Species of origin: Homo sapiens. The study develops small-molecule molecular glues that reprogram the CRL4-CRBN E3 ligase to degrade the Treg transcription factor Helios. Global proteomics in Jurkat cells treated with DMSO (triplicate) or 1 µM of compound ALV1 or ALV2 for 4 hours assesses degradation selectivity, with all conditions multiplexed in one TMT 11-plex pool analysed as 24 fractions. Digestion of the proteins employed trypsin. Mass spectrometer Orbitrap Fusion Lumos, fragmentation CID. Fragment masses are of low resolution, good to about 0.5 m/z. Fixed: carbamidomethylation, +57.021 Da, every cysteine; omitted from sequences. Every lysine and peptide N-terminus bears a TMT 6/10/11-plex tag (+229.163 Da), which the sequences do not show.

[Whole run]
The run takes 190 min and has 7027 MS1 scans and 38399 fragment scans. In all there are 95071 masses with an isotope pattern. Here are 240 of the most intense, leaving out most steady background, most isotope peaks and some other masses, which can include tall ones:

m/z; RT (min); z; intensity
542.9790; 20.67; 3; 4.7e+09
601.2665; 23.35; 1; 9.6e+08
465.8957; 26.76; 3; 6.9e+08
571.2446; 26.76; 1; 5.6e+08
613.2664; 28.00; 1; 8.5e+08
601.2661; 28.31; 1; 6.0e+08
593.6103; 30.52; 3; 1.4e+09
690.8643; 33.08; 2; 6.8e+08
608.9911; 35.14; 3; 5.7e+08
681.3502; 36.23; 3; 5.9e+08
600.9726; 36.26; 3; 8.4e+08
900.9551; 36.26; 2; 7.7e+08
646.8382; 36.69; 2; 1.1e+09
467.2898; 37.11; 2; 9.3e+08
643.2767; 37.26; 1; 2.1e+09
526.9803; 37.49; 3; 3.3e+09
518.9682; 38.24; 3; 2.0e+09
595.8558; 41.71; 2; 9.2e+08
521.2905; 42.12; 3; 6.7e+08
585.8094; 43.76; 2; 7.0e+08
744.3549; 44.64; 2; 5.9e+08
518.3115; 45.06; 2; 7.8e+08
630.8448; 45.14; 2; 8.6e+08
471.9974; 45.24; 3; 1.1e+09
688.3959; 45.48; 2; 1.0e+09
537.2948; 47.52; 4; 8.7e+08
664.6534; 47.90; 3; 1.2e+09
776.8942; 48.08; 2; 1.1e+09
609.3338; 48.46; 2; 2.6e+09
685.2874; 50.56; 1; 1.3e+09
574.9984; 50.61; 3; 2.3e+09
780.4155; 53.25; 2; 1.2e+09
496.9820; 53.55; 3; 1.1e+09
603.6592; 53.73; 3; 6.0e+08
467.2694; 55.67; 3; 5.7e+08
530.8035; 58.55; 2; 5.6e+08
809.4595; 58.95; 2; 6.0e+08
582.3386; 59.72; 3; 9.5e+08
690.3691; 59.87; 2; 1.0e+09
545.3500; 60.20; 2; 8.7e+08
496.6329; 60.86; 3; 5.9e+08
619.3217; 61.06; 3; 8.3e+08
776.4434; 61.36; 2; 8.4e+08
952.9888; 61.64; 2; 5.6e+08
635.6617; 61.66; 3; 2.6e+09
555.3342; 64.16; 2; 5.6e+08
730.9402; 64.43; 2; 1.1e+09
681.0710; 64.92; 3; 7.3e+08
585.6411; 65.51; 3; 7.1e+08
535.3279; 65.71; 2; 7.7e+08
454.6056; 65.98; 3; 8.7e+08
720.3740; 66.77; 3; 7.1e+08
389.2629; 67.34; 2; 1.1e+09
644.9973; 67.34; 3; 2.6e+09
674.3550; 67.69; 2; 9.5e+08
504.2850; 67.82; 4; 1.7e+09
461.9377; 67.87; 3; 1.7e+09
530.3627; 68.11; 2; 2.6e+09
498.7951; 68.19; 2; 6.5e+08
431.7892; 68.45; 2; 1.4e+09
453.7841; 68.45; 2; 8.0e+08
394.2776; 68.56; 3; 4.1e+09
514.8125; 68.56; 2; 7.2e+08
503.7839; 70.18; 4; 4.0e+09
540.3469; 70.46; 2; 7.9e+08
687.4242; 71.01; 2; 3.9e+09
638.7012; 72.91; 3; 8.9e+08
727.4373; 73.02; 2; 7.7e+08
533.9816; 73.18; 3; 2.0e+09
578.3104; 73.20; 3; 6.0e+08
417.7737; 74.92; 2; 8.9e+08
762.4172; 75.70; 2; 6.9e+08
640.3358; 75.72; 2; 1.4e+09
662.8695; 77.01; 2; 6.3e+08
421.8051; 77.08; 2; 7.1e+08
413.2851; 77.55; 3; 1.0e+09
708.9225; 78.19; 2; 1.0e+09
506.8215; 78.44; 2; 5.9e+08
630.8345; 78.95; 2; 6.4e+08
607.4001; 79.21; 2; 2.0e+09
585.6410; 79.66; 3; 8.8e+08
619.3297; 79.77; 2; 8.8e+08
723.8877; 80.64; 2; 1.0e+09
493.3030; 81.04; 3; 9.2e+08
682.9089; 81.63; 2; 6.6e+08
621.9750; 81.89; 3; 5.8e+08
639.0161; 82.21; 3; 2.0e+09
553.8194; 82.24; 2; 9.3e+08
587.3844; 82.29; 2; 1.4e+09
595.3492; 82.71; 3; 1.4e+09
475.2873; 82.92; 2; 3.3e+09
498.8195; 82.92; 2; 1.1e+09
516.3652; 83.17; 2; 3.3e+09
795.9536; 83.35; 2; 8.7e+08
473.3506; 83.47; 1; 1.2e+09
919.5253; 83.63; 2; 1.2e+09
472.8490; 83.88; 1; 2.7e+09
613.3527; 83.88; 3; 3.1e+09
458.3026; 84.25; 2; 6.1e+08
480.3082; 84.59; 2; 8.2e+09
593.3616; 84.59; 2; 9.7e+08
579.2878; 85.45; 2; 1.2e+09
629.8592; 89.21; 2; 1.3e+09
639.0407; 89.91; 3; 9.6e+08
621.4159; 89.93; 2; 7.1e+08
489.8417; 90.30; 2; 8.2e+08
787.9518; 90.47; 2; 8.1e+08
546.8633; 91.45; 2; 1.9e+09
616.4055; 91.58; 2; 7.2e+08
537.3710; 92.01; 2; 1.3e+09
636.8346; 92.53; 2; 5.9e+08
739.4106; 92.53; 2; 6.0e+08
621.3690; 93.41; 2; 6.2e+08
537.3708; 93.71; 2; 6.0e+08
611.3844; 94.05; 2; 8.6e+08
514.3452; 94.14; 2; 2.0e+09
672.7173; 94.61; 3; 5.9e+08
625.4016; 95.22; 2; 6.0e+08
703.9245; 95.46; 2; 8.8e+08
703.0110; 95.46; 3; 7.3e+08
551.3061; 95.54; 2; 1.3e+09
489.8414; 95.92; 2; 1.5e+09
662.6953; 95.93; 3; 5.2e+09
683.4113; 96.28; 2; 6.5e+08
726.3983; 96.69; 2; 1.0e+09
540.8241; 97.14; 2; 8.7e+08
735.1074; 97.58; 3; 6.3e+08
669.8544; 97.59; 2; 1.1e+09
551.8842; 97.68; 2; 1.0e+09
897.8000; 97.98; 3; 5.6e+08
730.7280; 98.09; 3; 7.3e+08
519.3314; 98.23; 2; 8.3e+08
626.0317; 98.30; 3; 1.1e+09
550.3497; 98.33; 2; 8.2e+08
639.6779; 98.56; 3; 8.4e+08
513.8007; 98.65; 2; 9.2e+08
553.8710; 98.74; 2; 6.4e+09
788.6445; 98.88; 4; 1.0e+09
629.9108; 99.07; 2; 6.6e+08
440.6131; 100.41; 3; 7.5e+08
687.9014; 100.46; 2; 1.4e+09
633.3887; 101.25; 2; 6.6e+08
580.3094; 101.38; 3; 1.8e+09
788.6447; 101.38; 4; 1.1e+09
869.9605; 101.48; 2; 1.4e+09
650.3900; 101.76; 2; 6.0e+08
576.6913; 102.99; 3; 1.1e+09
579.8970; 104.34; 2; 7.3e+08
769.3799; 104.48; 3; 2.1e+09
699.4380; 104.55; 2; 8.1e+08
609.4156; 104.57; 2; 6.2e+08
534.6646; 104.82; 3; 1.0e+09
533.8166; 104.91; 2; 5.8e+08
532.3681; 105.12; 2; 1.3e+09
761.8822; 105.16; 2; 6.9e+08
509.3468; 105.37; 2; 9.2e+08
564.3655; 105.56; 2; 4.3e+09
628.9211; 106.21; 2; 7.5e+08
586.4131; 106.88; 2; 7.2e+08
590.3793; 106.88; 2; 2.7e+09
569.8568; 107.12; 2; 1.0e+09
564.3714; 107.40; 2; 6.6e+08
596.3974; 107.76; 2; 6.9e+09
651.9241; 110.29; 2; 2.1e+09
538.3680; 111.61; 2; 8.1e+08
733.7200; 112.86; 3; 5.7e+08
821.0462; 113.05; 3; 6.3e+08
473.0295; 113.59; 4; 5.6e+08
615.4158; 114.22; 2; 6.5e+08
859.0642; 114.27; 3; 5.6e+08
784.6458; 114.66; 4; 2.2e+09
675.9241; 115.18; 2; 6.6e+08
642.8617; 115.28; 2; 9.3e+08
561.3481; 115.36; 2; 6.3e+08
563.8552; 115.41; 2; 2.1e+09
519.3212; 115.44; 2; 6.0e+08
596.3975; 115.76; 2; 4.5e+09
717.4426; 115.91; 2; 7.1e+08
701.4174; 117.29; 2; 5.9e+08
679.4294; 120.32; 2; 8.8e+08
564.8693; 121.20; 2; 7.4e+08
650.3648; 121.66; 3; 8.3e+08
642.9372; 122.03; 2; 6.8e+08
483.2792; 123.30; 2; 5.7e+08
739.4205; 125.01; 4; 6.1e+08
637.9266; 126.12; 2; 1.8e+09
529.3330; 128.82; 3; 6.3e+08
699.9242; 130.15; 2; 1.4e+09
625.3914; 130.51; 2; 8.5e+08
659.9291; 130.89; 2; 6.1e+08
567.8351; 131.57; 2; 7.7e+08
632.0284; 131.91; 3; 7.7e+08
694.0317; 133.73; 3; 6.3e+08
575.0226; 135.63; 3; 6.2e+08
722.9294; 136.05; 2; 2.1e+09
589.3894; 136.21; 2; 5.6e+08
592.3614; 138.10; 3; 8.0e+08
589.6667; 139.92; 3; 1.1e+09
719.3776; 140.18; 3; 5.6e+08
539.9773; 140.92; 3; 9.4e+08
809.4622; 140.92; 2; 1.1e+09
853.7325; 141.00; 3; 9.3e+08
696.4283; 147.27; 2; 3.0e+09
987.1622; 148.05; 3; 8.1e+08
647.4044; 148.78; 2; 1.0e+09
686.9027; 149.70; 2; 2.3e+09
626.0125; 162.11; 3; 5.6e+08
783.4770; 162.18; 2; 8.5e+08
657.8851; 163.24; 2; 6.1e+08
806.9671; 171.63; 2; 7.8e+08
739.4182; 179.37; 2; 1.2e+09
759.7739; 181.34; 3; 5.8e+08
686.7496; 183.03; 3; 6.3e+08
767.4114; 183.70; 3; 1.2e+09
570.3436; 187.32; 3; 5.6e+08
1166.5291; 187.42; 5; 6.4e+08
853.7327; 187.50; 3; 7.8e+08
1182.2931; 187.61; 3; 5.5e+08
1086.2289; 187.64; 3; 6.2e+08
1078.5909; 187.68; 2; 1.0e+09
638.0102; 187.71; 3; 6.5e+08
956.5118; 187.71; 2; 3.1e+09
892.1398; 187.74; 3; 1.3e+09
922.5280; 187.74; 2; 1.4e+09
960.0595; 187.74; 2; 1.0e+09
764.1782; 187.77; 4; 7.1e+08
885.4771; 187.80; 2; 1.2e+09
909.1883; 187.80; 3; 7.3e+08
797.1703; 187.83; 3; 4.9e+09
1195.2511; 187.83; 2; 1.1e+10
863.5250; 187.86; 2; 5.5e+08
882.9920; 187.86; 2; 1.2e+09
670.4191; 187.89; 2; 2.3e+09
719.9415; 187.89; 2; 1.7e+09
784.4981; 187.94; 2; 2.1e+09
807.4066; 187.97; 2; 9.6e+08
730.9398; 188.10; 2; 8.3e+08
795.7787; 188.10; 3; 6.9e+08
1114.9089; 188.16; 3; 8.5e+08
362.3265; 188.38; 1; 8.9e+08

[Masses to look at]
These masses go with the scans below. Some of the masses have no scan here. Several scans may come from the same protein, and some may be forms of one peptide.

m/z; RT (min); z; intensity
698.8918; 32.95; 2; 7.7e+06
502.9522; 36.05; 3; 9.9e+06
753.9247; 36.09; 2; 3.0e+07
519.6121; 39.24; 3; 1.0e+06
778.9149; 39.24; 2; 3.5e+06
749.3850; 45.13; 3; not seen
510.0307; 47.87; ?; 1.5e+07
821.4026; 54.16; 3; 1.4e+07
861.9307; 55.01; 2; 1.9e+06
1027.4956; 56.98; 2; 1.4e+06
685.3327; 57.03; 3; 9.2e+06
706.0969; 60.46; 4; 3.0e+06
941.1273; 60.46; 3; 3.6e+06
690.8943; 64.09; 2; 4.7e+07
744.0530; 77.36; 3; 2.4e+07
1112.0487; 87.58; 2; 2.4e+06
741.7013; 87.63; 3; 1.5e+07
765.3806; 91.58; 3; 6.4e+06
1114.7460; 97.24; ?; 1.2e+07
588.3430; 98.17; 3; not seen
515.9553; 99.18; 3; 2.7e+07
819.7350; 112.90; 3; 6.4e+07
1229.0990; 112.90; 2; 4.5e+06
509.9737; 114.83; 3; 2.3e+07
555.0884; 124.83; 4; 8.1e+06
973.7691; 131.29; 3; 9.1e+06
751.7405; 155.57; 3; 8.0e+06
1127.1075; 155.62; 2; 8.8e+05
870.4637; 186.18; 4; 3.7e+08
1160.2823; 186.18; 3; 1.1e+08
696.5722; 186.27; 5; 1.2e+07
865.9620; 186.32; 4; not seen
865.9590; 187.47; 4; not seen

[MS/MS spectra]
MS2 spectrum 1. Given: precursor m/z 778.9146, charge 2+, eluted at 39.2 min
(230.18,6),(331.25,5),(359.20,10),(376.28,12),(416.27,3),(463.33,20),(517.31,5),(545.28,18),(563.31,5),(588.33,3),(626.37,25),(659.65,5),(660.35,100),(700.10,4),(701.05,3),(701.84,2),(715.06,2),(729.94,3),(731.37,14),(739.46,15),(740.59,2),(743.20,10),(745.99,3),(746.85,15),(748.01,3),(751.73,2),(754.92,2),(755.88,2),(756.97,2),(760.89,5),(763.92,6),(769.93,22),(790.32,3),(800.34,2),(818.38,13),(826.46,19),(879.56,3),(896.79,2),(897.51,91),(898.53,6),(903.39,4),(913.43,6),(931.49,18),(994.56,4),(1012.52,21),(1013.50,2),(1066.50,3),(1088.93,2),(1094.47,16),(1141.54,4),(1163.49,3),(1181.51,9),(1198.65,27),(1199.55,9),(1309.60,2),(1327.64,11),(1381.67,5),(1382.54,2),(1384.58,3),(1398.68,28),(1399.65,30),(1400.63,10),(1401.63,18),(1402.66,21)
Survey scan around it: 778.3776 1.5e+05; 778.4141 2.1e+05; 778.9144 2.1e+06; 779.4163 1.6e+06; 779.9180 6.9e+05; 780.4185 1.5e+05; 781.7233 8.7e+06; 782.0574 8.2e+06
Peptide candidates:
1) EGEDASLYSK | 99%
Source protein: Tubulin polyglutamylase TTLL5 (TTLL5, Q6EMB2)
Ions assigned: 331.25 = a_1, 359.20 = b_1, 376.28 = y_1, 416.27 = b_2, 463.33 = y_2, 517.31 = a_3, 545.28 = b_3, 626.37 = y_3, 660.35 = b_4, 731.37 = b_5, 739.46 = y_4, 740.59 = y_4 M+1, 769.93 = prec-H2O^2, 790.32 = a_6, 800.34 = b_6-H2O, 818.38 = b_6, 826.46 = y_5, 879.56 = y_6-H2O, 897.51 = y_6, 898.53 = y_6 M+1, 903.39 = a_7, 913.43 = b_7-H2O, 931.49 = b_7, 994.56 = y_7-H2O, 1012.52 = y_7, 1013.50 = y_7 M+1, 1066.50 = a_8, 1094.47 = b_8, 1141.54 = y_8, 1163.49 = b_9-H2O, 1181.51 = b_9, 1198.65 = y_9, 1199.55 = y_9 M+1

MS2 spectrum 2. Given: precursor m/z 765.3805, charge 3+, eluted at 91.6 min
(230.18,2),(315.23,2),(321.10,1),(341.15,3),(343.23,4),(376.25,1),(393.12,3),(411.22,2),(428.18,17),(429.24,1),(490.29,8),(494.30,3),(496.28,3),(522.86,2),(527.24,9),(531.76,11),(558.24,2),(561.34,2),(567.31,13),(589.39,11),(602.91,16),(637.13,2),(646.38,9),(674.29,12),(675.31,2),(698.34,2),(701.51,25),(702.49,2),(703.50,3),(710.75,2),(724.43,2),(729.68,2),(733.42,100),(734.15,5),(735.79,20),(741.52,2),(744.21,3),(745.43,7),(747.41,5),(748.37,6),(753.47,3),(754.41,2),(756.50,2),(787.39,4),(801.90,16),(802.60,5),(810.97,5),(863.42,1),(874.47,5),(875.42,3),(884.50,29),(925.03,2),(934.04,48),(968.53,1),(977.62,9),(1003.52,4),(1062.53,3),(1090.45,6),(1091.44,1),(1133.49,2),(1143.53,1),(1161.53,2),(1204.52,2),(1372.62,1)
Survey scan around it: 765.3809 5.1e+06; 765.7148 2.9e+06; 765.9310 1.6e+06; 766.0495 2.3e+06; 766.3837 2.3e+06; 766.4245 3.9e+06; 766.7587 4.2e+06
Peptide candidates:
1) YTPSGQAGAAASESLFVSNHA | 99%
Source protein: Fructose-bisphosphate aldolase A (ALDOA, P04075)
Ions assigned: 341.15 = y_3, 393.12 = b_1, 428.18 = y_4, 429.24 = y_4 M+1, 494.30 = b_2, 527.24 = y_5, 531.76 = b_9^2, 567.31 = b_10^2, 602.91 = b_11^2, 646.38 = b_12^2, 674.29 = y_6, 675.31 = y_6 M+1, 745.43 = b_14-H2O^2, 787.39 = y_7, 801.90 = b_15-H2O^2, 810.97 = b_15^2, 863.42 = b_6, 874.47 = y_8, 884.50 = b_16^2, 925.03 = b_17-H2O^2, 934.04 = b_17^2, 977.62 = b_18^2, 1003.52 = y_9, 1062.53 = b_9, 1090.45 = y_10, 1091.44 = y_10 M+1, 1133.49 = b_10, 1161.53 = y_11, 1204.52 = b_11

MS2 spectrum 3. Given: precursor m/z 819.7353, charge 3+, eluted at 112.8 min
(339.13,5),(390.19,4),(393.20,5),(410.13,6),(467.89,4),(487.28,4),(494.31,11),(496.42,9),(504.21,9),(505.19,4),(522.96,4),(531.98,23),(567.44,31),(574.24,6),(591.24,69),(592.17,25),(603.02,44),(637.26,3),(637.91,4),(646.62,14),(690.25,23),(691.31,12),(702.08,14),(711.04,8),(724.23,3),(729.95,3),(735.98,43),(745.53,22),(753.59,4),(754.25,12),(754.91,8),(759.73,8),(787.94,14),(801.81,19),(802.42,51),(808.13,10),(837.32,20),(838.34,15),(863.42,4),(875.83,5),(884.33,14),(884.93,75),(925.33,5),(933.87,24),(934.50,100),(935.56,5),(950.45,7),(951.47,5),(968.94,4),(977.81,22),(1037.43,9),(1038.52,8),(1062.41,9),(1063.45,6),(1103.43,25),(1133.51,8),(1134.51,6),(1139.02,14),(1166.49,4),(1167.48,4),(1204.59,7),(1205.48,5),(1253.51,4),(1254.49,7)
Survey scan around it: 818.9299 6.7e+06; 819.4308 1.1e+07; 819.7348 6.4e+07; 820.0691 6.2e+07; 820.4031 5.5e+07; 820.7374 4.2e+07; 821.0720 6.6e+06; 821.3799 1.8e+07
Compared with scan 2, the neutral mass is about 163.06 Da heavier. Shared peaks include scan 2's b_9^2, b_10, b_10^2, b_11, b_11^2, b_12^2, b_16^2 and b_18^2. Moved by the same mass: that scan's y_3 to 504.21 (y_4 here), y_4 to 591.24 (y_5 here), y_5 to 690.25 (y_6 here), y_6 to 837.32 (y_7 here), y_7 to 950.45 (y_8 here).
Peptide candidates:
1) YTPSGQAGAAASESLFVSNHAY | 99%
Source protein: Fructose-bisphosphate aldolase A (ALDOA, P04075)
Ions assigned: 390.19 = y_3, 393.20 = b_1, 494.31 = b_2, 496.42 = b_8^2, 504.21 = y_4, 505.19 = y_4 M+1, 531.98 = b_9^2, 567.44 = b_10^2, 591.24 = y_5, 592.17 = y_5 M+1, 603.02 = b_11^2, 637.26 = b_12-H2O^2, 646.62 = b_12^2, 690.25 = y_6, 691.31 = y_6 M+1, 702.08 = b_13-H2O^2, 711.04 = b_13^2, 745.53 = b_14-H2O^2, 754.25 = b_14^2, 801.81 = b_15-H2O^2, 837.32 = y_7, 863.42 = b_6, 884.93 = b_16^2, 933.87 = y_19^2 or b_17^2, 950.45 = y_8, 951.47 = y_8 M+1, 977.81 = b_18^2, 1037.43 = y_9, 1062.41 = b_9, 1063.45 = b_9 M+1, 1103.43 = b_20^2, 1133.51 = b_10, 1134.51 = b_10 M+1, 1139.02 = b_21^2, 1166.49 = y_10, 1204.59 = b_11, 1205.48 = b_11 M+1, 1253.51 = y_11

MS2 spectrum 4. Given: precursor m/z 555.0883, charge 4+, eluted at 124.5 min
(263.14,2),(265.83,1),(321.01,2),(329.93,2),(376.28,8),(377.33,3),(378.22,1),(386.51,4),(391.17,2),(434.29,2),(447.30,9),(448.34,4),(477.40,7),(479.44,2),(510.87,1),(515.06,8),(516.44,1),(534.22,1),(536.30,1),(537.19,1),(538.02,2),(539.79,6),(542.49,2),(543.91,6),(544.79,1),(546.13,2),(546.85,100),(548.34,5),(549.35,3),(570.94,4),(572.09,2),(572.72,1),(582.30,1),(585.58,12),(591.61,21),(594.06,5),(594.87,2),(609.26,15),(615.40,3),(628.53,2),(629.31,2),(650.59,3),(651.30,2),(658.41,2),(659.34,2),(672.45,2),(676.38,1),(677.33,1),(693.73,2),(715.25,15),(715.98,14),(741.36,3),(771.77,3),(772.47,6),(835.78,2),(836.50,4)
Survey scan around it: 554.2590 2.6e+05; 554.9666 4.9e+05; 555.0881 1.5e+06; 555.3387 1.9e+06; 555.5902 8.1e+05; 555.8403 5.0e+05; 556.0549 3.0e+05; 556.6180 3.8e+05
Peptide candidates:
1) EKEELVLELQTAK | 99%
Source protein: Chromosome-associated kinesin KIF4A (KIF4A, O95239)
Ions assigned: 376.28 = y_1, 447.30 = y_2, 548.34 = y_3, 594.06 = b_6^2, 650.59 = b_7^2, 658.41 = y_4-H2O, 715.25 = b_8^2, 772.47 = y_5-NH3

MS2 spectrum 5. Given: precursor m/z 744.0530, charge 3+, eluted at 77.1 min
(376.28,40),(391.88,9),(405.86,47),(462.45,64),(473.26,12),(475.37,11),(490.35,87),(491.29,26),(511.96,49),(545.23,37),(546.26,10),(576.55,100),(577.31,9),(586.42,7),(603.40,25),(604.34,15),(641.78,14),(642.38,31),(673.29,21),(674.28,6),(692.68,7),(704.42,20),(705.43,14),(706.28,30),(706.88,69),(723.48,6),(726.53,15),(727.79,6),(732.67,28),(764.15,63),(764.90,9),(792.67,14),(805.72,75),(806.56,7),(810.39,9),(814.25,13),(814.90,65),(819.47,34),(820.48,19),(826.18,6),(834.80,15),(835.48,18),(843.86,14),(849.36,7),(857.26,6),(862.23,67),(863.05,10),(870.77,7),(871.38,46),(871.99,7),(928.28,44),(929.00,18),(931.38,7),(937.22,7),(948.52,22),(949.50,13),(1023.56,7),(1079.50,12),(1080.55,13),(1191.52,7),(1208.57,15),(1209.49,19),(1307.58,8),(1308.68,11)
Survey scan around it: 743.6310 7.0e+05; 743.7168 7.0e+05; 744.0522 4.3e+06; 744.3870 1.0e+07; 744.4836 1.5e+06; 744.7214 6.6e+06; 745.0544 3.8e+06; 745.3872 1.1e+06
Peptide candidates:
1) AEDQHLVEMEDTLNK | 99%
Source protein: CAP-Gly domain-containing linker protein 1 (CLIP1, P30622)
Ions assigned: 376.28 = y_1, 405.86 = b_5^2, 462.45 = b_6^2, 473.26 = y_2-NH3, 490.35 = y_2, 491.29 = y_2 M+1, 511.96 = b_7^2, 545.23 = b_3, 546.26 = b_3 M+1, 576.55 = b_8^2, 586.42 = y_3-NH3, 603.40 = y_3, 641.78 = b_9^2, 673.29 = b_4, 674.28 = b_4 M+1, 704.42 = y_4, 706.28 = b_10^2, 764.15 = b_11^2, 810.39 = b_5, 814.25 = b_12^2, 819.47 = y_5, 820.48 = y_5 M+1, 843.86 = y_12^2, 871.38 = b_13^2, 928.28 = b_14^2, 948.52 = y_6, 949.50 = y_6 M+1, 1079.50 = y_7, 1191.52 = y_8-NH3, 1208.57 = y_8, 1307.58 = y_9

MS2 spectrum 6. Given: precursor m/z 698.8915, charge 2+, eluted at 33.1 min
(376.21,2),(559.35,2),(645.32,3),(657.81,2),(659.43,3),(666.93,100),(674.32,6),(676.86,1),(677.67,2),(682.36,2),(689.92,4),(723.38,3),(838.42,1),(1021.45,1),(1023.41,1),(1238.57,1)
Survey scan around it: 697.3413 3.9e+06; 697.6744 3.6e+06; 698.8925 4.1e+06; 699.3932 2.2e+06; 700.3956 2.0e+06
Peptide candidates:
1) SIEDM[Oxidation]TVK | 70%
2) LSEDM[Oxidation]LSK | 15%
The evidence is split between these peptides.
Source protein: CAP-Gly domain-containing linker protein 1 (CLIP1, P30622), if the peptide is right
Ions assigned (best match): 376.21 = y_1, 674.32 = b_4, 689.92 = prec-H2O^2, 723.38 = y_4, 838.42 = y_5, 1021.45 = b_7

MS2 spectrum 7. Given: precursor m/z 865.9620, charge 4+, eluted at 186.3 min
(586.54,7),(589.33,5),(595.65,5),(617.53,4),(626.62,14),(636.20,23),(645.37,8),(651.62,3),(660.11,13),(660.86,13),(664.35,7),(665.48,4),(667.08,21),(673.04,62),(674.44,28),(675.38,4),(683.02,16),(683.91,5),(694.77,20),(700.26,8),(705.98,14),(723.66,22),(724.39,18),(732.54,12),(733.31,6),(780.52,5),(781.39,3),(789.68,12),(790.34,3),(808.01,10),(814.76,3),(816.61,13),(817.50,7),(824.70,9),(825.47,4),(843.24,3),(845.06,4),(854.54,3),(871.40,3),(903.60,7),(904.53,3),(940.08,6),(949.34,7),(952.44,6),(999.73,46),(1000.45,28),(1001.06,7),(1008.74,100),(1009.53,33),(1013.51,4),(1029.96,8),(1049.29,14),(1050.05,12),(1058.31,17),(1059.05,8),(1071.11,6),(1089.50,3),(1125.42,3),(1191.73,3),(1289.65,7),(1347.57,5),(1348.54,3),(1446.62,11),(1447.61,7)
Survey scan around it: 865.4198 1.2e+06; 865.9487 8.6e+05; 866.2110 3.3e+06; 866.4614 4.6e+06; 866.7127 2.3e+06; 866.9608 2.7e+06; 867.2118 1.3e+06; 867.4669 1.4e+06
Peptide candidates: unassigned

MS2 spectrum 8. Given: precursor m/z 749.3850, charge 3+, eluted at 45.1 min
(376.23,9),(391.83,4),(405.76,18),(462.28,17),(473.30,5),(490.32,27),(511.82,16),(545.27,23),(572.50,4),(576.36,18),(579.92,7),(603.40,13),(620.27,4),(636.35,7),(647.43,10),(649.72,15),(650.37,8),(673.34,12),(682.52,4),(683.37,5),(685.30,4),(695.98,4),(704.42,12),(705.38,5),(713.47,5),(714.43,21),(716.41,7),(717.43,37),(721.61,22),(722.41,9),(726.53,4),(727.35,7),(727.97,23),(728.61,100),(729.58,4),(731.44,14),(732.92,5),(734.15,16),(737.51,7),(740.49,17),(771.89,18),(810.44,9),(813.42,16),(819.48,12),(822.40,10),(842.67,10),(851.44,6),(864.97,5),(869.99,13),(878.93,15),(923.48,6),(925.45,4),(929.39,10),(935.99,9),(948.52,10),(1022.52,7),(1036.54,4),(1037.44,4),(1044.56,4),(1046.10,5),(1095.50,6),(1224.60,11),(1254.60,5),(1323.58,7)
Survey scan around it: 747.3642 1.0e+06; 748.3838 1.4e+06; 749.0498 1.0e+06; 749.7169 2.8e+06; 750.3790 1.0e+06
Relative to scan 5, the neutral mass is about 16.00 Da heavier. The peaks in common include scan 5's b_7^2, b_8^2, y_1, y_2, y_3, y_4, y_5 and y_6. Moved by the same mass, divided by the ion's charge: that scan's b_10^2 to 714.43, b_11^2 to 771.89, b_12^2 to 822.40, b_13^2 to 878.93, b_14^2 to 935.99.
Peptide candidates:
1) AEDQHLVEM[Oxidation]EDTLNK | 99%
Source protein: CAP-Gly domain-containing linker protein 1 (CLIP1, P30622)
Ions assigned: 376.23 = y_1, 405.76 = b_5^2, 462.28 = b_6^2, 473.30 = y_2-NH3, 490.32 = y_2, 511.82 = b_7^2, 545.27 = b_3, 576.36 = b_8^2, 603.40 = y_3, 649.72 = b_9^2 or y_14^3, 673.34 = b_4, 704.42 = y_4, 714.43 = b_10^2, 771.89 = b_11^2, 810.44 = b_5, 813.42 = b_12-H2O^2, 819.48 = y_5, 822.40 = b_12^2, 842.67 = y_12-H2O^2, 851.44 = y_12^2, 869.99 = b_13-H2O^2, 878.93 = b_13^2, 923.48 = b_6, 935.99 = b_14^2, 948.52 = y_6, 1022.52 = b_7, 1095.50 = y_7, 1224.60 = y_8, 1323.58 = y_9

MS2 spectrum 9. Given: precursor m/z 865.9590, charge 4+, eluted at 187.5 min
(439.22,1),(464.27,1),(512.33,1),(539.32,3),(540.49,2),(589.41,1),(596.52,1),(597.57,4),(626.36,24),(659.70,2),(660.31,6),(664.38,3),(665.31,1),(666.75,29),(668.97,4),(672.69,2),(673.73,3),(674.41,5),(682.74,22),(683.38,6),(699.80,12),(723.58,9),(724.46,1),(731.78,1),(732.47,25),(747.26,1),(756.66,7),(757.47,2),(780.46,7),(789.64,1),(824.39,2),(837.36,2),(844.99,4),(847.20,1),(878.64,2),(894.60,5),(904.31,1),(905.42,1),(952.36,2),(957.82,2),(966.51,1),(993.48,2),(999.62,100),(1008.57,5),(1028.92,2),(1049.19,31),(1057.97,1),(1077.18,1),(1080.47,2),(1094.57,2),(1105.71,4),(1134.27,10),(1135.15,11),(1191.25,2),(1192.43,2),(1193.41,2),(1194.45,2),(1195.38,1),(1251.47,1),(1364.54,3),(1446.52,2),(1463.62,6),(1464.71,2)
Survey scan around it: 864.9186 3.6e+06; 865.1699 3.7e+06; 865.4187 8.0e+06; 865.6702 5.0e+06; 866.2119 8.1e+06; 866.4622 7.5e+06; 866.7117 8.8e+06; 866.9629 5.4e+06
Peptide candidates:
1) YASICQQNGIVPIVEPEILPDGDHD[Dehydrated]LK | 50%
2) YASICQQNGIVPIVEPEILPDGD[Dehydrated]HDLK | 20%
3) YASICQQNGIVPIVEPEILPD[Dehydrated]GDHDLK | 15%
Localization is not certain.
Source protein: Fructose-bisphosphate aldolase A (ALDOA, P04075) (or a close relative)
Ions assigned (best match): 626.36 = b_9^2, 664.38 = b_4, 665.31 = b_4 M+1, 666.75 = y_16^3, 682.74 = b_10^2, 699.80 = y_17^3, 723.58 = y_4, 724.46 = y_4 M+1, 756.66 = y_19^3, 780.46 = y_12^2, 824.39 = b_5, 844.99 = y_13^2, 894.60 = y_14^2, 952.36 = b_6, 999.62 = y_16^2, 1049.19 = y_17^2, 1080.47 = b_7, 1105.71 = y_18^2, 1134.27 = y_19^2, 1191.25 = y_20^2, 1364.54 = b_10, 1463.62 = b_11, 1464.71 = b_11 M+1

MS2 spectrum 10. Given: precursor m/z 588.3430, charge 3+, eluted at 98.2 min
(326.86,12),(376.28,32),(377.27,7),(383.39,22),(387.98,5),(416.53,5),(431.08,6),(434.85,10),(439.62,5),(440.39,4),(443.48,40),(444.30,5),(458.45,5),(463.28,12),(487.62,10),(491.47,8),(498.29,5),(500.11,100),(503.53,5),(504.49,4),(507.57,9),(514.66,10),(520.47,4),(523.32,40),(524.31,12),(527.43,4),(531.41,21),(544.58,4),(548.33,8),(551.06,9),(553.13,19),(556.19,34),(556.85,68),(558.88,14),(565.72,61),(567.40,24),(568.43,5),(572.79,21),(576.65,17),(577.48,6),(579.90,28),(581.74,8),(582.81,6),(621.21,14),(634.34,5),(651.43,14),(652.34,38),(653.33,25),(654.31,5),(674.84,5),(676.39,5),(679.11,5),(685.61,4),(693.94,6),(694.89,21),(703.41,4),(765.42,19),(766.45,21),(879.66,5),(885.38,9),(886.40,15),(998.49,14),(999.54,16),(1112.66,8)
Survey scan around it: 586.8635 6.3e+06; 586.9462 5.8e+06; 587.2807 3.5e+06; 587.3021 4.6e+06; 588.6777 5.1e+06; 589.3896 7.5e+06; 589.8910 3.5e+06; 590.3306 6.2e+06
Peptide candidates:
1) SVLNNQLLEM[Oxidation]K | 99%
Source protein: CAP-Gly domain-containing linker protein 1 (CLIP1, P30622)
Ions assigned: 326.86 = y_3^2, 376.28 = y_1, 377.27 = y_1 M+1, 383.39 = y_4^2, 443.48 = b_6^2, 500.11 = b_7^2, 523.32 = y_2, 524.31 = y_2 M+1, 556.19 = b_8^2, 621.21 = b_9^2, 634.34 = y_3-H2O, 652.34 = y_3, 765.42 = y_4, 885.38 = b_6, 998.49 = b_7

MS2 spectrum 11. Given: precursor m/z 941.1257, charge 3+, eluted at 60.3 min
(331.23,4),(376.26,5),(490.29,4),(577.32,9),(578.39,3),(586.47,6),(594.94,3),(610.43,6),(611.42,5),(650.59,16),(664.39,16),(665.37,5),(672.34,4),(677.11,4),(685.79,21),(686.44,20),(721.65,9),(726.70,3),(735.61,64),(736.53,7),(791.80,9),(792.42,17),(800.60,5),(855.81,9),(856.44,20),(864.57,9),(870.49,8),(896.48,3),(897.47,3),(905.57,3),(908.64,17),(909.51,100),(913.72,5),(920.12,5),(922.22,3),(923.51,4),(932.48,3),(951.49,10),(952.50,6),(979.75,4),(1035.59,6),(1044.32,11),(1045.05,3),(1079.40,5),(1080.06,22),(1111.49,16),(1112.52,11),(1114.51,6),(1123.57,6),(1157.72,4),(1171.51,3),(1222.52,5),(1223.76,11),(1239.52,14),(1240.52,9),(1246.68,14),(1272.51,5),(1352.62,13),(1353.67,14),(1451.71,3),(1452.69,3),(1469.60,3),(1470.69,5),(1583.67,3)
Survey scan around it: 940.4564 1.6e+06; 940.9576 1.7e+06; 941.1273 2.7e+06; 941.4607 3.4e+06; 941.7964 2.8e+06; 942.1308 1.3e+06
Peptide candidates:
1) TPPFSHCDQAVLQCSEASSNK | 99%
Source protein: A-kinase anchor protein 11 (AKAP11, Q9UKA4)
Ions assigned: 331.23 = b_1, 376.26 = y_1, 490.29 = y_2, 577.32 = y_3, 578.39 = y_3 M+1, 586.47 = b_8^2, 650.59 = b_9^2, 664.39 = y_4, 665.37 = y_4 M+1, 672.34 = b_4, 685.79 = b_10^2, 735.61 = b_11^2, 791.80 = b_12^2, 855.81 = b_13^2, 864.57 = y_6, 896.48 = b_6, 951.49 = y_7, 952.50 = y_7 M+1, 1044.32 = b_16^2, 1079.40 = b_17^2, 1111.49 = y_8, 1112.52 = y_8 M+1, 1171.51 = b_8, 1222.52 = y_9-NH3, 1223.76 = b_20^2, 1239.52 = y_9, 1240.52 = y_9 M+1, 1352.62 = y_10, 1452.69 = b_11-NH3, 1469.60 = b_11

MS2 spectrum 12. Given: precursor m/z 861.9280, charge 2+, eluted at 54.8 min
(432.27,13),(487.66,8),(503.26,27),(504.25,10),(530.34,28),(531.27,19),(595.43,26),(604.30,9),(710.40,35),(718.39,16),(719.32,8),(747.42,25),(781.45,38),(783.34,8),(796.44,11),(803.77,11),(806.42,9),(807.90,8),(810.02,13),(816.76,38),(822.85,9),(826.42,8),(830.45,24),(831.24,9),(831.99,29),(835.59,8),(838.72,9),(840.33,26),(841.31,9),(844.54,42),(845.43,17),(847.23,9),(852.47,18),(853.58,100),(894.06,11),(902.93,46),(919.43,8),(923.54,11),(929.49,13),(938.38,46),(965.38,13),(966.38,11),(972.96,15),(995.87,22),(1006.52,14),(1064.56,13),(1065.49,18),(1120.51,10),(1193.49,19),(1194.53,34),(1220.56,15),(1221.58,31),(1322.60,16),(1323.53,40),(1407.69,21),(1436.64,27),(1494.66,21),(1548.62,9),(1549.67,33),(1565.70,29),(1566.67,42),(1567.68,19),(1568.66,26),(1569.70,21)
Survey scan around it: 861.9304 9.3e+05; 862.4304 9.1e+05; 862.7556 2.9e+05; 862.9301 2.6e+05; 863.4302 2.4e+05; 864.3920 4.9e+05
Peptide candidates:
1) SGETNSCVEEIIR | 99%
Source protein: AF4/FMR2 family member 3 (AFF3, P51826)
Ions assigned: 503.26 = b_3, 504.25 = b_3 M+1, 530.34 = y_4, 604.30 = b_4, 718.39 = b_5, 719.32 = b_5 M+1, 965.38 = b_7, 1064.56 = b_8, 1193.49 = b_9, 1220.56 = y_10, 1322.60 = b_10, 1548.62 = b_12

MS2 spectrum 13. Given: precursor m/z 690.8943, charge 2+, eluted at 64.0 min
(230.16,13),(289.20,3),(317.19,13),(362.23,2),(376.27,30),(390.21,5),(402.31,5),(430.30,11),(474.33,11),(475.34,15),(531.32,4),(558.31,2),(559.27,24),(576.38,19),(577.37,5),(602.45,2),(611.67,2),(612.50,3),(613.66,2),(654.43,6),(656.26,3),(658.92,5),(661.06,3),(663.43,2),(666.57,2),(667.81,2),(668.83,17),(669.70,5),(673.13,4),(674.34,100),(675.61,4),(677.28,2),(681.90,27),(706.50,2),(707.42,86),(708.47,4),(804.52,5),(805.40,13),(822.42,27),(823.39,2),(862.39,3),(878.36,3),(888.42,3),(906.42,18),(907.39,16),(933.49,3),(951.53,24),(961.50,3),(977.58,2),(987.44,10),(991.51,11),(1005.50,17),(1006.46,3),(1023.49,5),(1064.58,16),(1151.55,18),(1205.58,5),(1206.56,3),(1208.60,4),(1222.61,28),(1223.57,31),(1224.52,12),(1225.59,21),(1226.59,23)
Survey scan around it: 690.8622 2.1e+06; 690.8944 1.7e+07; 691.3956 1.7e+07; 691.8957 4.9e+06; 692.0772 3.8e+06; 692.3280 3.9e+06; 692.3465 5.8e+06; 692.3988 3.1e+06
Peptide candidates:
1) SIEDMTVK | 99%
Source protein: CAP-Gly domain-containing linker protein 1 (CLIP1, P30622)
Ions assigned: 289.20 = a_1, 317.19 = b_1, 376.27 = y_1, 402.31 = a_2, 430.30 = b_2, 475.34 = y_2, 531.32 = a_3, 558.31 = y_3-H2O, 559.27 = b_3, 576.38 = y_3, 577.37 = y_3 M+1, 656.26 = b_4-H2O, 674.34 = b_4, 681.90 = prec-H2O^2, 707.42 = y_4, 708.47 = y_4 M+1, 804.52 = y_5-H2O, 805.40 = b_5, 822.42 = y_5, 823.39 = y_5 M+1, 888.42 = b_6-H2O, 906.42 = b_6, 933.49 = y_6-H2O, 951.53 = y_6, 977.58 = a_7, 987.44 = b_7-H2O, 1005.50 = b_7, 1006.46 = b_7 M+1, 1064.58 = y_7

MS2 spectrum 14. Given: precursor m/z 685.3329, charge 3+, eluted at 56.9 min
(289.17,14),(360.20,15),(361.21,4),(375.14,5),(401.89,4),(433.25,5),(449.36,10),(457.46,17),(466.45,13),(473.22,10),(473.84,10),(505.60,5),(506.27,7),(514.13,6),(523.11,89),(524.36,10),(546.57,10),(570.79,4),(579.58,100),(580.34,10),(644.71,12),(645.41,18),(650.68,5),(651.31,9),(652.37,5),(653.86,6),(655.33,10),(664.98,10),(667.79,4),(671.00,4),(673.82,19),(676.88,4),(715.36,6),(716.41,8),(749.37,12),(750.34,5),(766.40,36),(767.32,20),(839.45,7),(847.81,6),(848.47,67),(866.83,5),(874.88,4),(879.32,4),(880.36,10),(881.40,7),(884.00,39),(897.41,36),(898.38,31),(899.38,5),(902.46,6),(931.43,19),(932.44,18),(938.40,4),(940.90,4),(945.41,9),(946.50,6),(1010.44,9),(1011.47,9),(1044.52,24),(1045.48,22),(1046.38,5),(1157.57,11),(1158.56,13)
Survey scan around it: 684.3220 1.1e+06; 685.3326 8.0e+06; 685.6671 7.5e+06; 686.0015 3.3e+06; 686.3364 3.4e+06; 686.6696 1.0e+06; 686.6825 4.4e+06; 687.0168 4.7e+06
Peptide candidates:
1) QEGGNSELIMDQYANR | 99%
Source protein: A-kinase anchor protein 11 (AKAP11, Q9UKA4)
Ions assigned: 289.17 = y_2, 360.20 = y_3, 361.21 = y_3 M+1, 449.36 = y_7^2, 466.45 = b_7^2, 523.11 = b_8^2 or y_4, 579.58 = b_9^2, 644.71 = b_10^2, 651.31 = y_5, 715.36 = b_5, 749.37 = y_6-NH3, 750.34 = y_6-NH3 M+1, 766.40 = y_6 or b_12^2, 847.81 = b_13^2, 879.32 = y_7-H2O, 880.36 = y_7-NH3, 881.40 = y_7-NH3 M+1, 897.41 = y_7, 931.43 = b_7, 1010.44 = y_8, 1044.52 = b_8, 1157.57 = b_9

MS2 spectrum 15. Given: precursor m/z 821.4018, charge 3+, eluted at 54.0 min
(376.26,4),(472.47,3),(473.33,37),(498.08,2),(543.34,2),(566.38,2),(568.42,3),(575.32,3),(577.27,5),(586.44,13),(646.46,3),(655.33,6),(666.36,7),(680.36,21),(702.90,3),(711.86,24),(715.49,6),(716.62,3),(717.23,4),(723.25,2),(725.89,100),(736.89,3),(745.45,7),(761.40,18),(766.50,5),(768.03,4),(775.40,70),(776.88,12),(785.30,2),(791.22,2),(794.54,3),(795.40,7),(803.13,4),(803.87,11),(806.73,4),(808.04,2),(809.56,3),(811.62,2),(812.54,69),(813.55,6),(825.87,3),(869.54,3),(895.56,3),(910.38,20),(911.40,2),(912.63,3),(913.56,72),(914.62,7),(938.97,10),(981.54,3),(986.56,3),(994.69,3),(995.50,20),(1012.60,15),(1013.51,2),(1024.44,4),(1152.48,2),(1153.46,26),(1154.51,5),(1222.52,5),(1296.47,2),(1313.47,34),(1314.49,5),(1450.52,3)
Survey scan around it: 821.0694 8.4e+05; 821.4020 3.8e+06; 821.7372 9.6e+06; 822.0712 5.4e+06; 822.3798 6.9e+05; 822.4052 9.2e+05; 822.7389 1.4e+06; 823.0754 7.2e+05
Peptide candidates:
1) SGYEEDNECHVTPELPK | 99%
Source protein: A-kinase anchor protein 11 (AKAP11, Q9UKA4)
Ions assigned: 376.26 = y_1, 473.33 = y_2, 575.32 = y_8^2, 577.27 = b_8^2, 586.44 = y_3, 655.33 = y_9^2, 666.36 = b_4, 711.86 = y_10-NH3^2, 715.49 = y_4, 716.62 = y_4 M+1, 725.89 = b_10^2, 775.40 = b_11^2, 776.88 = y_11^2, 794.54 = y_5-H2O, 795.40 = b_5, 812.54 = y_5, 813.55 = y_5 M+1, 895.56 = y_6-H2O, 910.38 = b_6, 911.40 = b_6 M+1, 913.56 = y_6, 914.62 = y_6 M+1, 938.97 = b_14^2, 994.69 = y_7-H2O, 995.50 = b_15^2, 1012.60 = y_7, 1013.51 = y_7 M+1, 1024.44 = b_7, 1153.46 = b_8, 1154.51 = b_8 M+1, 1296.47 = b_9-NH3, 1313.47 = b_9, 1314.49 = b_9 M+1, 1450.52 = b_10

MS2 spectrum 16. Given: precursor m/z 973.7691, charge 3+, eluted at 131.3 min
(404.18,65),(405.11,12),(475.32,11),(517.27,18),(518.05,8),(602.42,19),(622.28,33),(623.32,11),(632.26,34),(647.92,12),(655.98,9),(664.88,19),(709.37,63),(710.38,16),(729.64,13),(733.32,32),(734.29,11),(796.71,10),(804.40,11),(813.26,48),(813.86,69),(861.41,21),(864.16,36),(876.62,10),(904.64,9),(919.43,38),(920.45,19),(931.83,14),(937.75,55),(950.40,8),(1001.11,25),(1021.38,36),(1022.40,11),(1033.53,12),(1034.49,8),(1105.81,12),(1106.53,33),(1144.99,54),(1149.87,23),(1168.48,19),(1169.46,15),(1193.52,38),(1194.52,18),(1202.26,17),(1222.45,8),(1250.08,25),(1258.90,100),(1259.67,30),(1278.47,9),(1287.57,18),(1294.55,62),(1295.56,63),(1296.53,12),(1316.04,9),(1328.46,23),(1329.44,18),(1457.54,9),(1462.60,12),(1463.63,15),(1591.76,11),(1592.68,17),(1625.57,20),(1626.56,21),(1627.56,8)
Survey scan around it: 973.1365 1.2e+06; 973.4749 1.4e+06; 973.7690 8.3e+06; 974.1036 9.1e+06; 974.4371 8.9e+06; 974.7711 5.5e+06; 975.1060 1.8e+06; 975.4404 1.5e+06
Peptide candidates:
1) SSAFSPLGGCTPAECFCQTDIGGDR | 99%
Source protein: A-kinase anchor protein 11 (AKAP11, Q9UKA4)
Ions assigned: 404.18 = b_2 or y_4, 475.32 = b_3, 517.27 = y_5, 622.28 = b_4, 623.32 = b_4 M+1, 632.26 = y_6, 647.92 = b_11^2, 664.88 = y_11^2, 709.37 = b_5, 710.38 = b_5 M+1, 733.32 = y_7, 734.29 = y_7 M+1, 796.71 = b_14^2, 804.40 = y_14-H2O^2, 813.26 = y_14^2, 861.41 = y_8, 864.16 = y_15^2, 876.62 = b_15^2, 919.43 = b_7, 920.45 = b_7 M+1, 950.40 = b_16^2, 1001.11 = y_18^2, 1021.38 = y_9, 1022.40 = y_9 M+1, 1033.53 = b_9, 1034.49 = b_9 M+1, 1105.81 = y_20^2, 1144.99 = b_19^2, 1149.87 = y_21^2, 1168.48 = y_10, 1169.46 = y_10 M+1, 1193.52 = b_10, 1194.52 = b_10 M+1, 1202.26 = b_20^2, 1258.90 = y_23^2 or b_21^2, 1294.55 = b_11, 1295.56 = b_11 M+1, 1316.04 = b_23^2, 1328.46 = y_11, 1329.44 = y_11 M+1, 1457.54 = y_12, 1462.60 = b_13, 1591.76 = b_14, 1625.57 = y_14, 1626.56 = y_14 M+1

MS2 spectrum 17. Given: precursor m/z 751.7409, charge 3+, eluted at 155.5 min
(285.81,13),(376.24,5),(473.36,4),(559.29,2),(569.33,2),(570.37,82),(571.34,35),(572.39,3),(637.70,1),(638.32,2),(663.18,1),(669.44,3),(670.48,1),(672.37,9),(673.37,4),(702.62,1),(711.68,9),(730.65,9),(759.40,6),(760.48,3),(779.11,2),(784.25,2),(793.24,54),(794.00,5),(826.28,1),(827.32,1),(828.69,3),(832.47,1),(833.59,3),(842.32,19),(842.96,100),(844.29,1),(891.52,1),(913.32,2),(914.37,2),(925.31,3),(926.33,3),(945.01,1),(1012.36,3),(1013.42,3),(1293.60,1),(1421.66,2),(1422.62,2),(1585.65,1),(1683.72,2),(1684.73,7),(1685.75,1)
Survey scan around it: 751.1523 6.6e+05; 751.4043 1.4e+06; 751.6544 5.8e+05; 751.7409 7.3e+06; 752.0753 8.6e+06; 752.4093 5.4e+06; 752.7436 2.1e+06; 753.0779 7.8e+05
Peptide candidates:
1) DTLLSPDSSFEYVPPK | 99%
Source protein: Chromosome-associated kinesin KIF4A (KIF4A, O95239)
Ions assigned: 285.81 = y_3^2, 376.24 = y_1, 473.36 = y_2, 559.29 = b_3, 570.37 = y_3, 571.34 = y_3 M+1, 669.44 = y_4, 670.48 = y_4 M+1, 672.37 = b_4, 673.37 = b_4 M+1, 711.68 = b_11^2, 759.40 = b_5, 760.48 = b_5 M+1, 793.24 = b_12^2, 832.47 = y_5, 833.59 = b_13-H2O^2, 842.32 = b_13^2, 1421.66 = b_11, 1422.62 = b_11 M+1, 1683.72 = b_13

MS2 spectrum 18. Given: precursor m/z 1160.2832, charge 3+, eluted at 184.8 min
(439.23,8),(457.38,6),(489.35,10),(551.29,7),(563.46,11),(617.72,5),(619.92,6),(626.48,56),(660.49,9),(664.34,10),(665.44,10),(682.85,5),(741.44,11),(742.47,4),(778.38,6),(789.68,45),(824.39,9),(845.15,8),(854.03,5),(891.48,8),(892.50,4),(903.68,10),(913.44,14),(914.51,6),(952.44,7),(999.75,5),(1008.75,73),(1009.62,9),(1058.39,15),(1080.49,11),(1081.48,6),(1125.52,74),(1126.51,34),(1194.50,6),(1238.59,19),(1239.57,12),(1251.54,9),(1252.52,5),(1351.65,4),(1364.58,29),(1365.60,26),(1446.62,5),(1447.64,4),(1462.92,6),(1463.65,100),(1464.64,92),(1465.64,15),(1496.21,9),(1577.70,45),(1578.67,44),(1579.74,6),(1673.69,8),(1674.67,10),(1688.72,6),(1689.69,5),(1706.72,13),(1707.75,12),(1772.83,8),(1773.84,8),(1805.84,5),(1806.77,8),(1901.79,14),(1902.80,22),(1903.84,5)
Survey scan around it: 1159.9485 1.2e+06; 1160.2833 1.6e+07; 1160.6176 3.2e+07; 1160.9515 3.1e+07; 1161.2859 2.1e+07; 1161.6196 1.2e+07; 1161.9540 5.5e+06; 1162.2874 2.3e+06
Peptide candidates:
1) YASICQQNGIVPIVEPEILPDGDHDLK | 99%
Source protein: Fructose-bisphosphate aldolase A (ALDOA, P04075) (or a close relative)
Ions assigned: 457.38 = y_6^2, 489.35 = y_2, 551.29 = b_3, 563.46 = y_8^2, 619.92 = y_9^2, 626.48 = b_9^2, 664.34 = b_4, 682.85 = b_10^2, 741.44 = y_4, 742.47 = y_4 M+1, 789.68 = y_12^2, 824.39 = b_5, 854.03 = y_13^2, 903.68 = y_14^2, 913.44 = y_6, 914.51 = y_6 M+1, 952.44 = b_6, 1008.75 = y_16^2, 1058.39 = y_17^2, 1080.49 = b_7, 1081.48 = b_7 M+1, 1125.52 = y_8, 1126.51 = y_8 M+1, 1194.50 = b_8, 1238.59 = y_9, 1239.57 = y_9 M+1, 1251.54 = b_9, 1252.52 = b_9 M+1, 1351.65 = y_10, 1364.58 = b_10, 1365.60 = b_10 M+1, 1446.62 = b_11-NH3, 1447.64 = b_11-NH3 M+1, 1463.65 = b_11, 1464.64 = b_11 M+1, 1496.21 = b_25^2, 1577.70 = y_12, 1578.67 = y_12 M+1, 1673.69 = b_13, 1674.67 = b_13 M+1, 1688.72 = y_13-H2O, 1689.69 = y_13-H2O M+1, 1706.72 = y_13, 1707.75 = y_13 M+1, 1772.83 = b_14, 1773.84 = b_14 M+1, 1805.84 = y_14

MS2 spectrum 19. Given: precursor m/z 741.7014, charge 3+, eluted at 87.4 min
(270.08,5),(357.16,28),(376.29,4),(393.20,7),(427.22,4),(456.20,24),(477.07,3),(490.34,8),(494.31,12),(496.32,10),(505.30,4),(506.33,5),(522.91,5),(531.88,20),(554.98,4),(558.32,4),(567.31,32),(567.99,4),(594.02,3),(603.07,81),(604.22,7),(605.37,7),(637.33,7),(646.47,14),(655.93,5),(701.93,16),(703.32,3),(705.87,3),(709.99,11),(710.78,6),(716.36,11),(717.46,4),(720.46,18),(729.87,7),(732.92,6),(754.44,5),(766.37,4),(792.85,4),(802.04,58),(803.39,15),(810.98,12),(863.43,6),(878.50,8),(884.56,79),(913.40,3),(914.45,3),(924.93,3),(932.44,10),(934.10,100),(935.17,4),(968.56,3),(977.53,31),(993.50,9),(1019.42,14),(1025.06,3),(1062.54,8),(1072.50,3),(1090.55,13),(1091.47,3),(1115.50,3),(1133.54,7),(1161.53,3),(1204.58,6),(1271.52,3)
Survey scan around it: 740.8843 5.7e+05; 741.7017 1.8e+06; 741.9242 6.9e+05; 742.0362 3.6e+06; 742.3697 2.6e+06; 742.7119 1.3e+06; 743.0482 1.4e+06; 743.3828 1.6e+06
Relative to scan 2, the neutral mass is about 71.04 Da lighter. Recurring here: that scan's b_10^2, b_11, b_11^2, b_12^2, b_15^2, b_16^2, b_17^2 and b_18^2. Moved by the same mass: scan 2's y_3 to 270.08 (y_2 here), y_4 to 357.16 (y_3 here), y_5 to 456.20 (y_4 here), y_7 to 716.36 (y_6 here), y_8 to 803.39 (y_7 here).
Peptide candidates:
1) YTPSGQAGAAASESLFVSNH | 99%
Source protein: Fructose-bisphosphate aldolase A (ALDOA, P04075)
Ions assigned: 270.08 = y_2, 357.16 = y_3, 393.20 = b_1, 456.20 = y_4, 494.31 = b_2, 496.32 = b_8^2, 531.88 = b_9^2, 558.32 = b_10-H2O^2, 567.31 = b_10^2, 603.07 = b_11^2, 646.47 = b_12^2, 701.93 = b_13-H2O^2, 716.36 = y_6, 754.44 = b_14^2, 802.04 = b_15-H2O^2, 803.39 = y_7, 810.98 = b_15^2, 863.43 = b_6, 884.56 = b_16^2, 924.93 = b_17-H2O^2, 932.44 = y_8, 934.10 = b_17^2, 968.56 = b_18-H2O^2, 977.53 = b_18^2, 1019.42 = y_9, 1062.54 = b_9, 1072.50 = y_10-H2O, 1090.55 = y_10, 1091.47 = y_10 M+1, 1133.54 = b_10, 1161.53 = y_11, 1204.58 = b_11

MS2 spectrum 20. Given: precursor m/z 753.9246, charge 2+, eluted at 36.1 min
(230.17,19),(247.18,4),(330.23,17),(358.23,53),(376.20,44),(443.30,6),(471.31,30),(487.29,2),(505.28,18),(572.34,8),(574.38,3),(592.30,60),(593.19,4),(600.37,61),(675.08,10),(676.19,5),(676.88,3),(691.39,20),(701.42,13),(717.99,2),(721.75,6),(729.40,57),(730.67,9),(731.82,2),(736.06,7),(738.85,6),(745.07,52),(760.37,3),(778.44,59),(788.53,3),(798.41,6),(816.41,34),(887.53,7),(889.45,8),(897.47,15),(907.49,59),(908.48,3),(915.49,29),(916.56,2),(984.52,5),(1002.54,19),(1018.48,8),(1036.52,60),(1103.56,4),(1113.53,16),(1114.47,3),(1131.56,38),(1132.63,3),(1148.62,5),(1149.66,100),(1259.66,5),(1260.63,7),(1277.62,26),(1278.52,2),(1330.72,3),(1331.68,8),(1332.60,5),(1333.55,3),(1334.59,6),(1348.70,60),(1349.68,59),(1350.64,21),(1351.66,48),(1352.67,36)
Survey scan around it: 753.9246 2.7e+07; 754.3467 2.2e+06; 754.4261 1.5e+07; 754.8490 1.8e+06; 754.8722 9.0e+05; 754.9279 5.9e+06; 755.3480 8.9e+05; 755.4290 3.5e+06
Peptide candidates:
1) QLEESVSEK | 99%
Source protein: Chromosome-associated kinesin KIF4A (KIF4A, O95239)
Ions assigned: 330.23 = a_1, 358.23 = b_1, 376.20 = y_1, 443.30 = a_2, 471.31 = b_2, 487.29 = y_2-H2O, 505.28 = y_2, 572.34 = a_3, 574.38 = y_3-H2O, 592.30 = y_3, 593.19 = y_3 M+1, 600.37 = b_3, 691.39 = y_4, 701.42 = a_4, 729.40 = b_4, 745.07 = prec-H2O^2, 760.37 = y_5-H2O, 778.44 = y_5, 798.41 = b_5-H2O, 816.41 = b_5, 887.53 = a_6, 889.45 = y_6-H2O, 897.47 = b_6-H2O, 907.49 = y_6, 908.48 = y_6 M+1, 915.49 = b_6, 916.56 = b_6 M+1, 984.52 = b_7-H2O, 1002.54 = b_7, 1018.48 = y_7-H2O, 1036.52 = y_7, 1103.56 = a_8, 1113.53 = b_8-H2O, 1131.56 = b_8, 1149.66 = y_8

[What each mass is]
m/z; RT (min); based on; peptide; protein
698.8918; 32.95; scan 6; SIEDM[Oxidation]TVK (uncertain); CLIP1, if the peptide is right
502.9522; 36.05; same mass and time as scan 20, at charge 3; QLEESVSEK; KIF4A
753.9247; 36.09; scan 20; QLEESVSEK; KIF4A
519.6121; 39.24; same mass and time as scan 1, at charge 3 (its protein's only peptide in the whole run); EGEDASLYSK; TTLL5 (rests on one peptide)
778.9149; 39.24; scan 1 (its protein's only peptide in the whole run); EGEDASLYSK; TTLL5 (rests on one peptide)
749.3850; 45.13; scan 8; AEDQHLVEM[Oxidation]EDTLNK; CLIP1
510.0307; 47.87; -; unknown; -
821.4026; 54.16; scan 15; SGYEEDNECHVTPELPK; AKAP11
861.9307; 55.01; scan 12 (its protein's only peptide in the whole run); SGETNSCVEEIIR; AFF3 (rests on one peptide)
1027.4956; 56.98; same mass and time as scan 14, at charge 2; QEGGNSELIMDQYANR; AKAP11
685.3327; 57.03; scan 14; QEGGNSELIMDQYANR; AKAP11
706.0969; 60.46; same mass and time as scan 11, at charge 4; TPPFSHCDQAVLQCSEASSNK; AKAP11
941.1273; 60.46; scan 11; TPPFSHCDQAVLQCSEASSNK; AKAP11
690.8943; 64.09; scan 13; SIEDMTVK; CLIP1
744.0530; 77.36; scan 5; AEDQHLVEMEDTLNK; CLIP1
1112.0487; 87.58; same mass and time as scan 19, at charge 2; YTPSGQAGAAASESLFVSNH; ALDOA
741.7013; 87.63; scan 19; YTPSGQAGAAASESLFVSNH; ALDOA
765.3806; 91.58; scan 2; YTPSGQAGAAASESLFVSNHA; ALDOA
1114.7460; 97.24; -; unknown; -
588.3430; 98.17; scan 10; SVLNNQLLEM[Oxidation]K; CLIP1
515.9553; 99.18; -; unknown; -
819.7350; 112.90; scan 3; YTPSGQAGAAASESLFVSNHAY; ALDOA
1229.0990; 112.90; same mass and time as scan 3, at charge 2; YTPSGQAGAAASESLFVSNHAY; ALDOA
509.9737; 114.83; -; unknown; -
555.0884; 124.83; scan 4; EKEELVLELQTAK; KIF4A
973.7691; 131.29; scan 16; SSAFSPLGGCTPAECFCQTDIGGDR; AKAP11
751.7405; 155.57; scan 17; DTLLSPDSSFEYVPPK; KIF4A
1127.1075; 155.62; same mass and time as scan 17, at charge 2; DTLLSPDSSFEYVPPK; KIF4A
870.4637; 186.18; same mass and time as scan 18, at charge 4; YASICQQNGIVPIVEPEILPDGDHDLK; ALDOA (or a close relative)
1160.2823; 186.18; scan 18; YASICQQNGIVPIVEPEILPDGDHDLK; ALDOA (or a close relative)
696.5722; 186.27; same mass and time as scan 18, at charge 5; YASICQQNGIVPIVEPEILPDGDHDLK; ALDOA (or a close relative)
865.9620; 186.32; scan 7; unknown; -
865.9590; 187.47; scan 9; YASICQQNGIVPIVEPEILPDGDHD[Dehydrated]LK (site uncertain); ALDOA (or a close relative)

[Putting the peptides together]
- Scans 2, 3, 9, 18 and 19: 4 peptides of Fructose-bisphosphate aldolase A (ALDOA, P04075). These scans cover residues 174-200 and 343-364 of its 364 residues. 1 of the peptides could also come from a close relative.
- Scans 4, 17 and 20: 3 peptides of Chromosome-associated kinesin KIF4A (KIF4A, O95239). These scans cover residues 574-586, 947-955 and 1009-1024 of its 1232 residues.
- Scans 5, 8, 10 and 13: 3 peptides of CAP-Gly domain-containing linker protein 1 (CLIP1, P30622). These scans cover residues 720-734, 978-985 and 1204-1214 of its 1438 residues. Scan 6 may belong here too.
- Scans 11, 14, 15 and 16: 4 peptides of A-kinase anchor protein 11 (AKAP11, Q9UKA4). These scans cover residues 452-476, 915-935, 1355-1370 and 1493-1509 of its 1901 residues.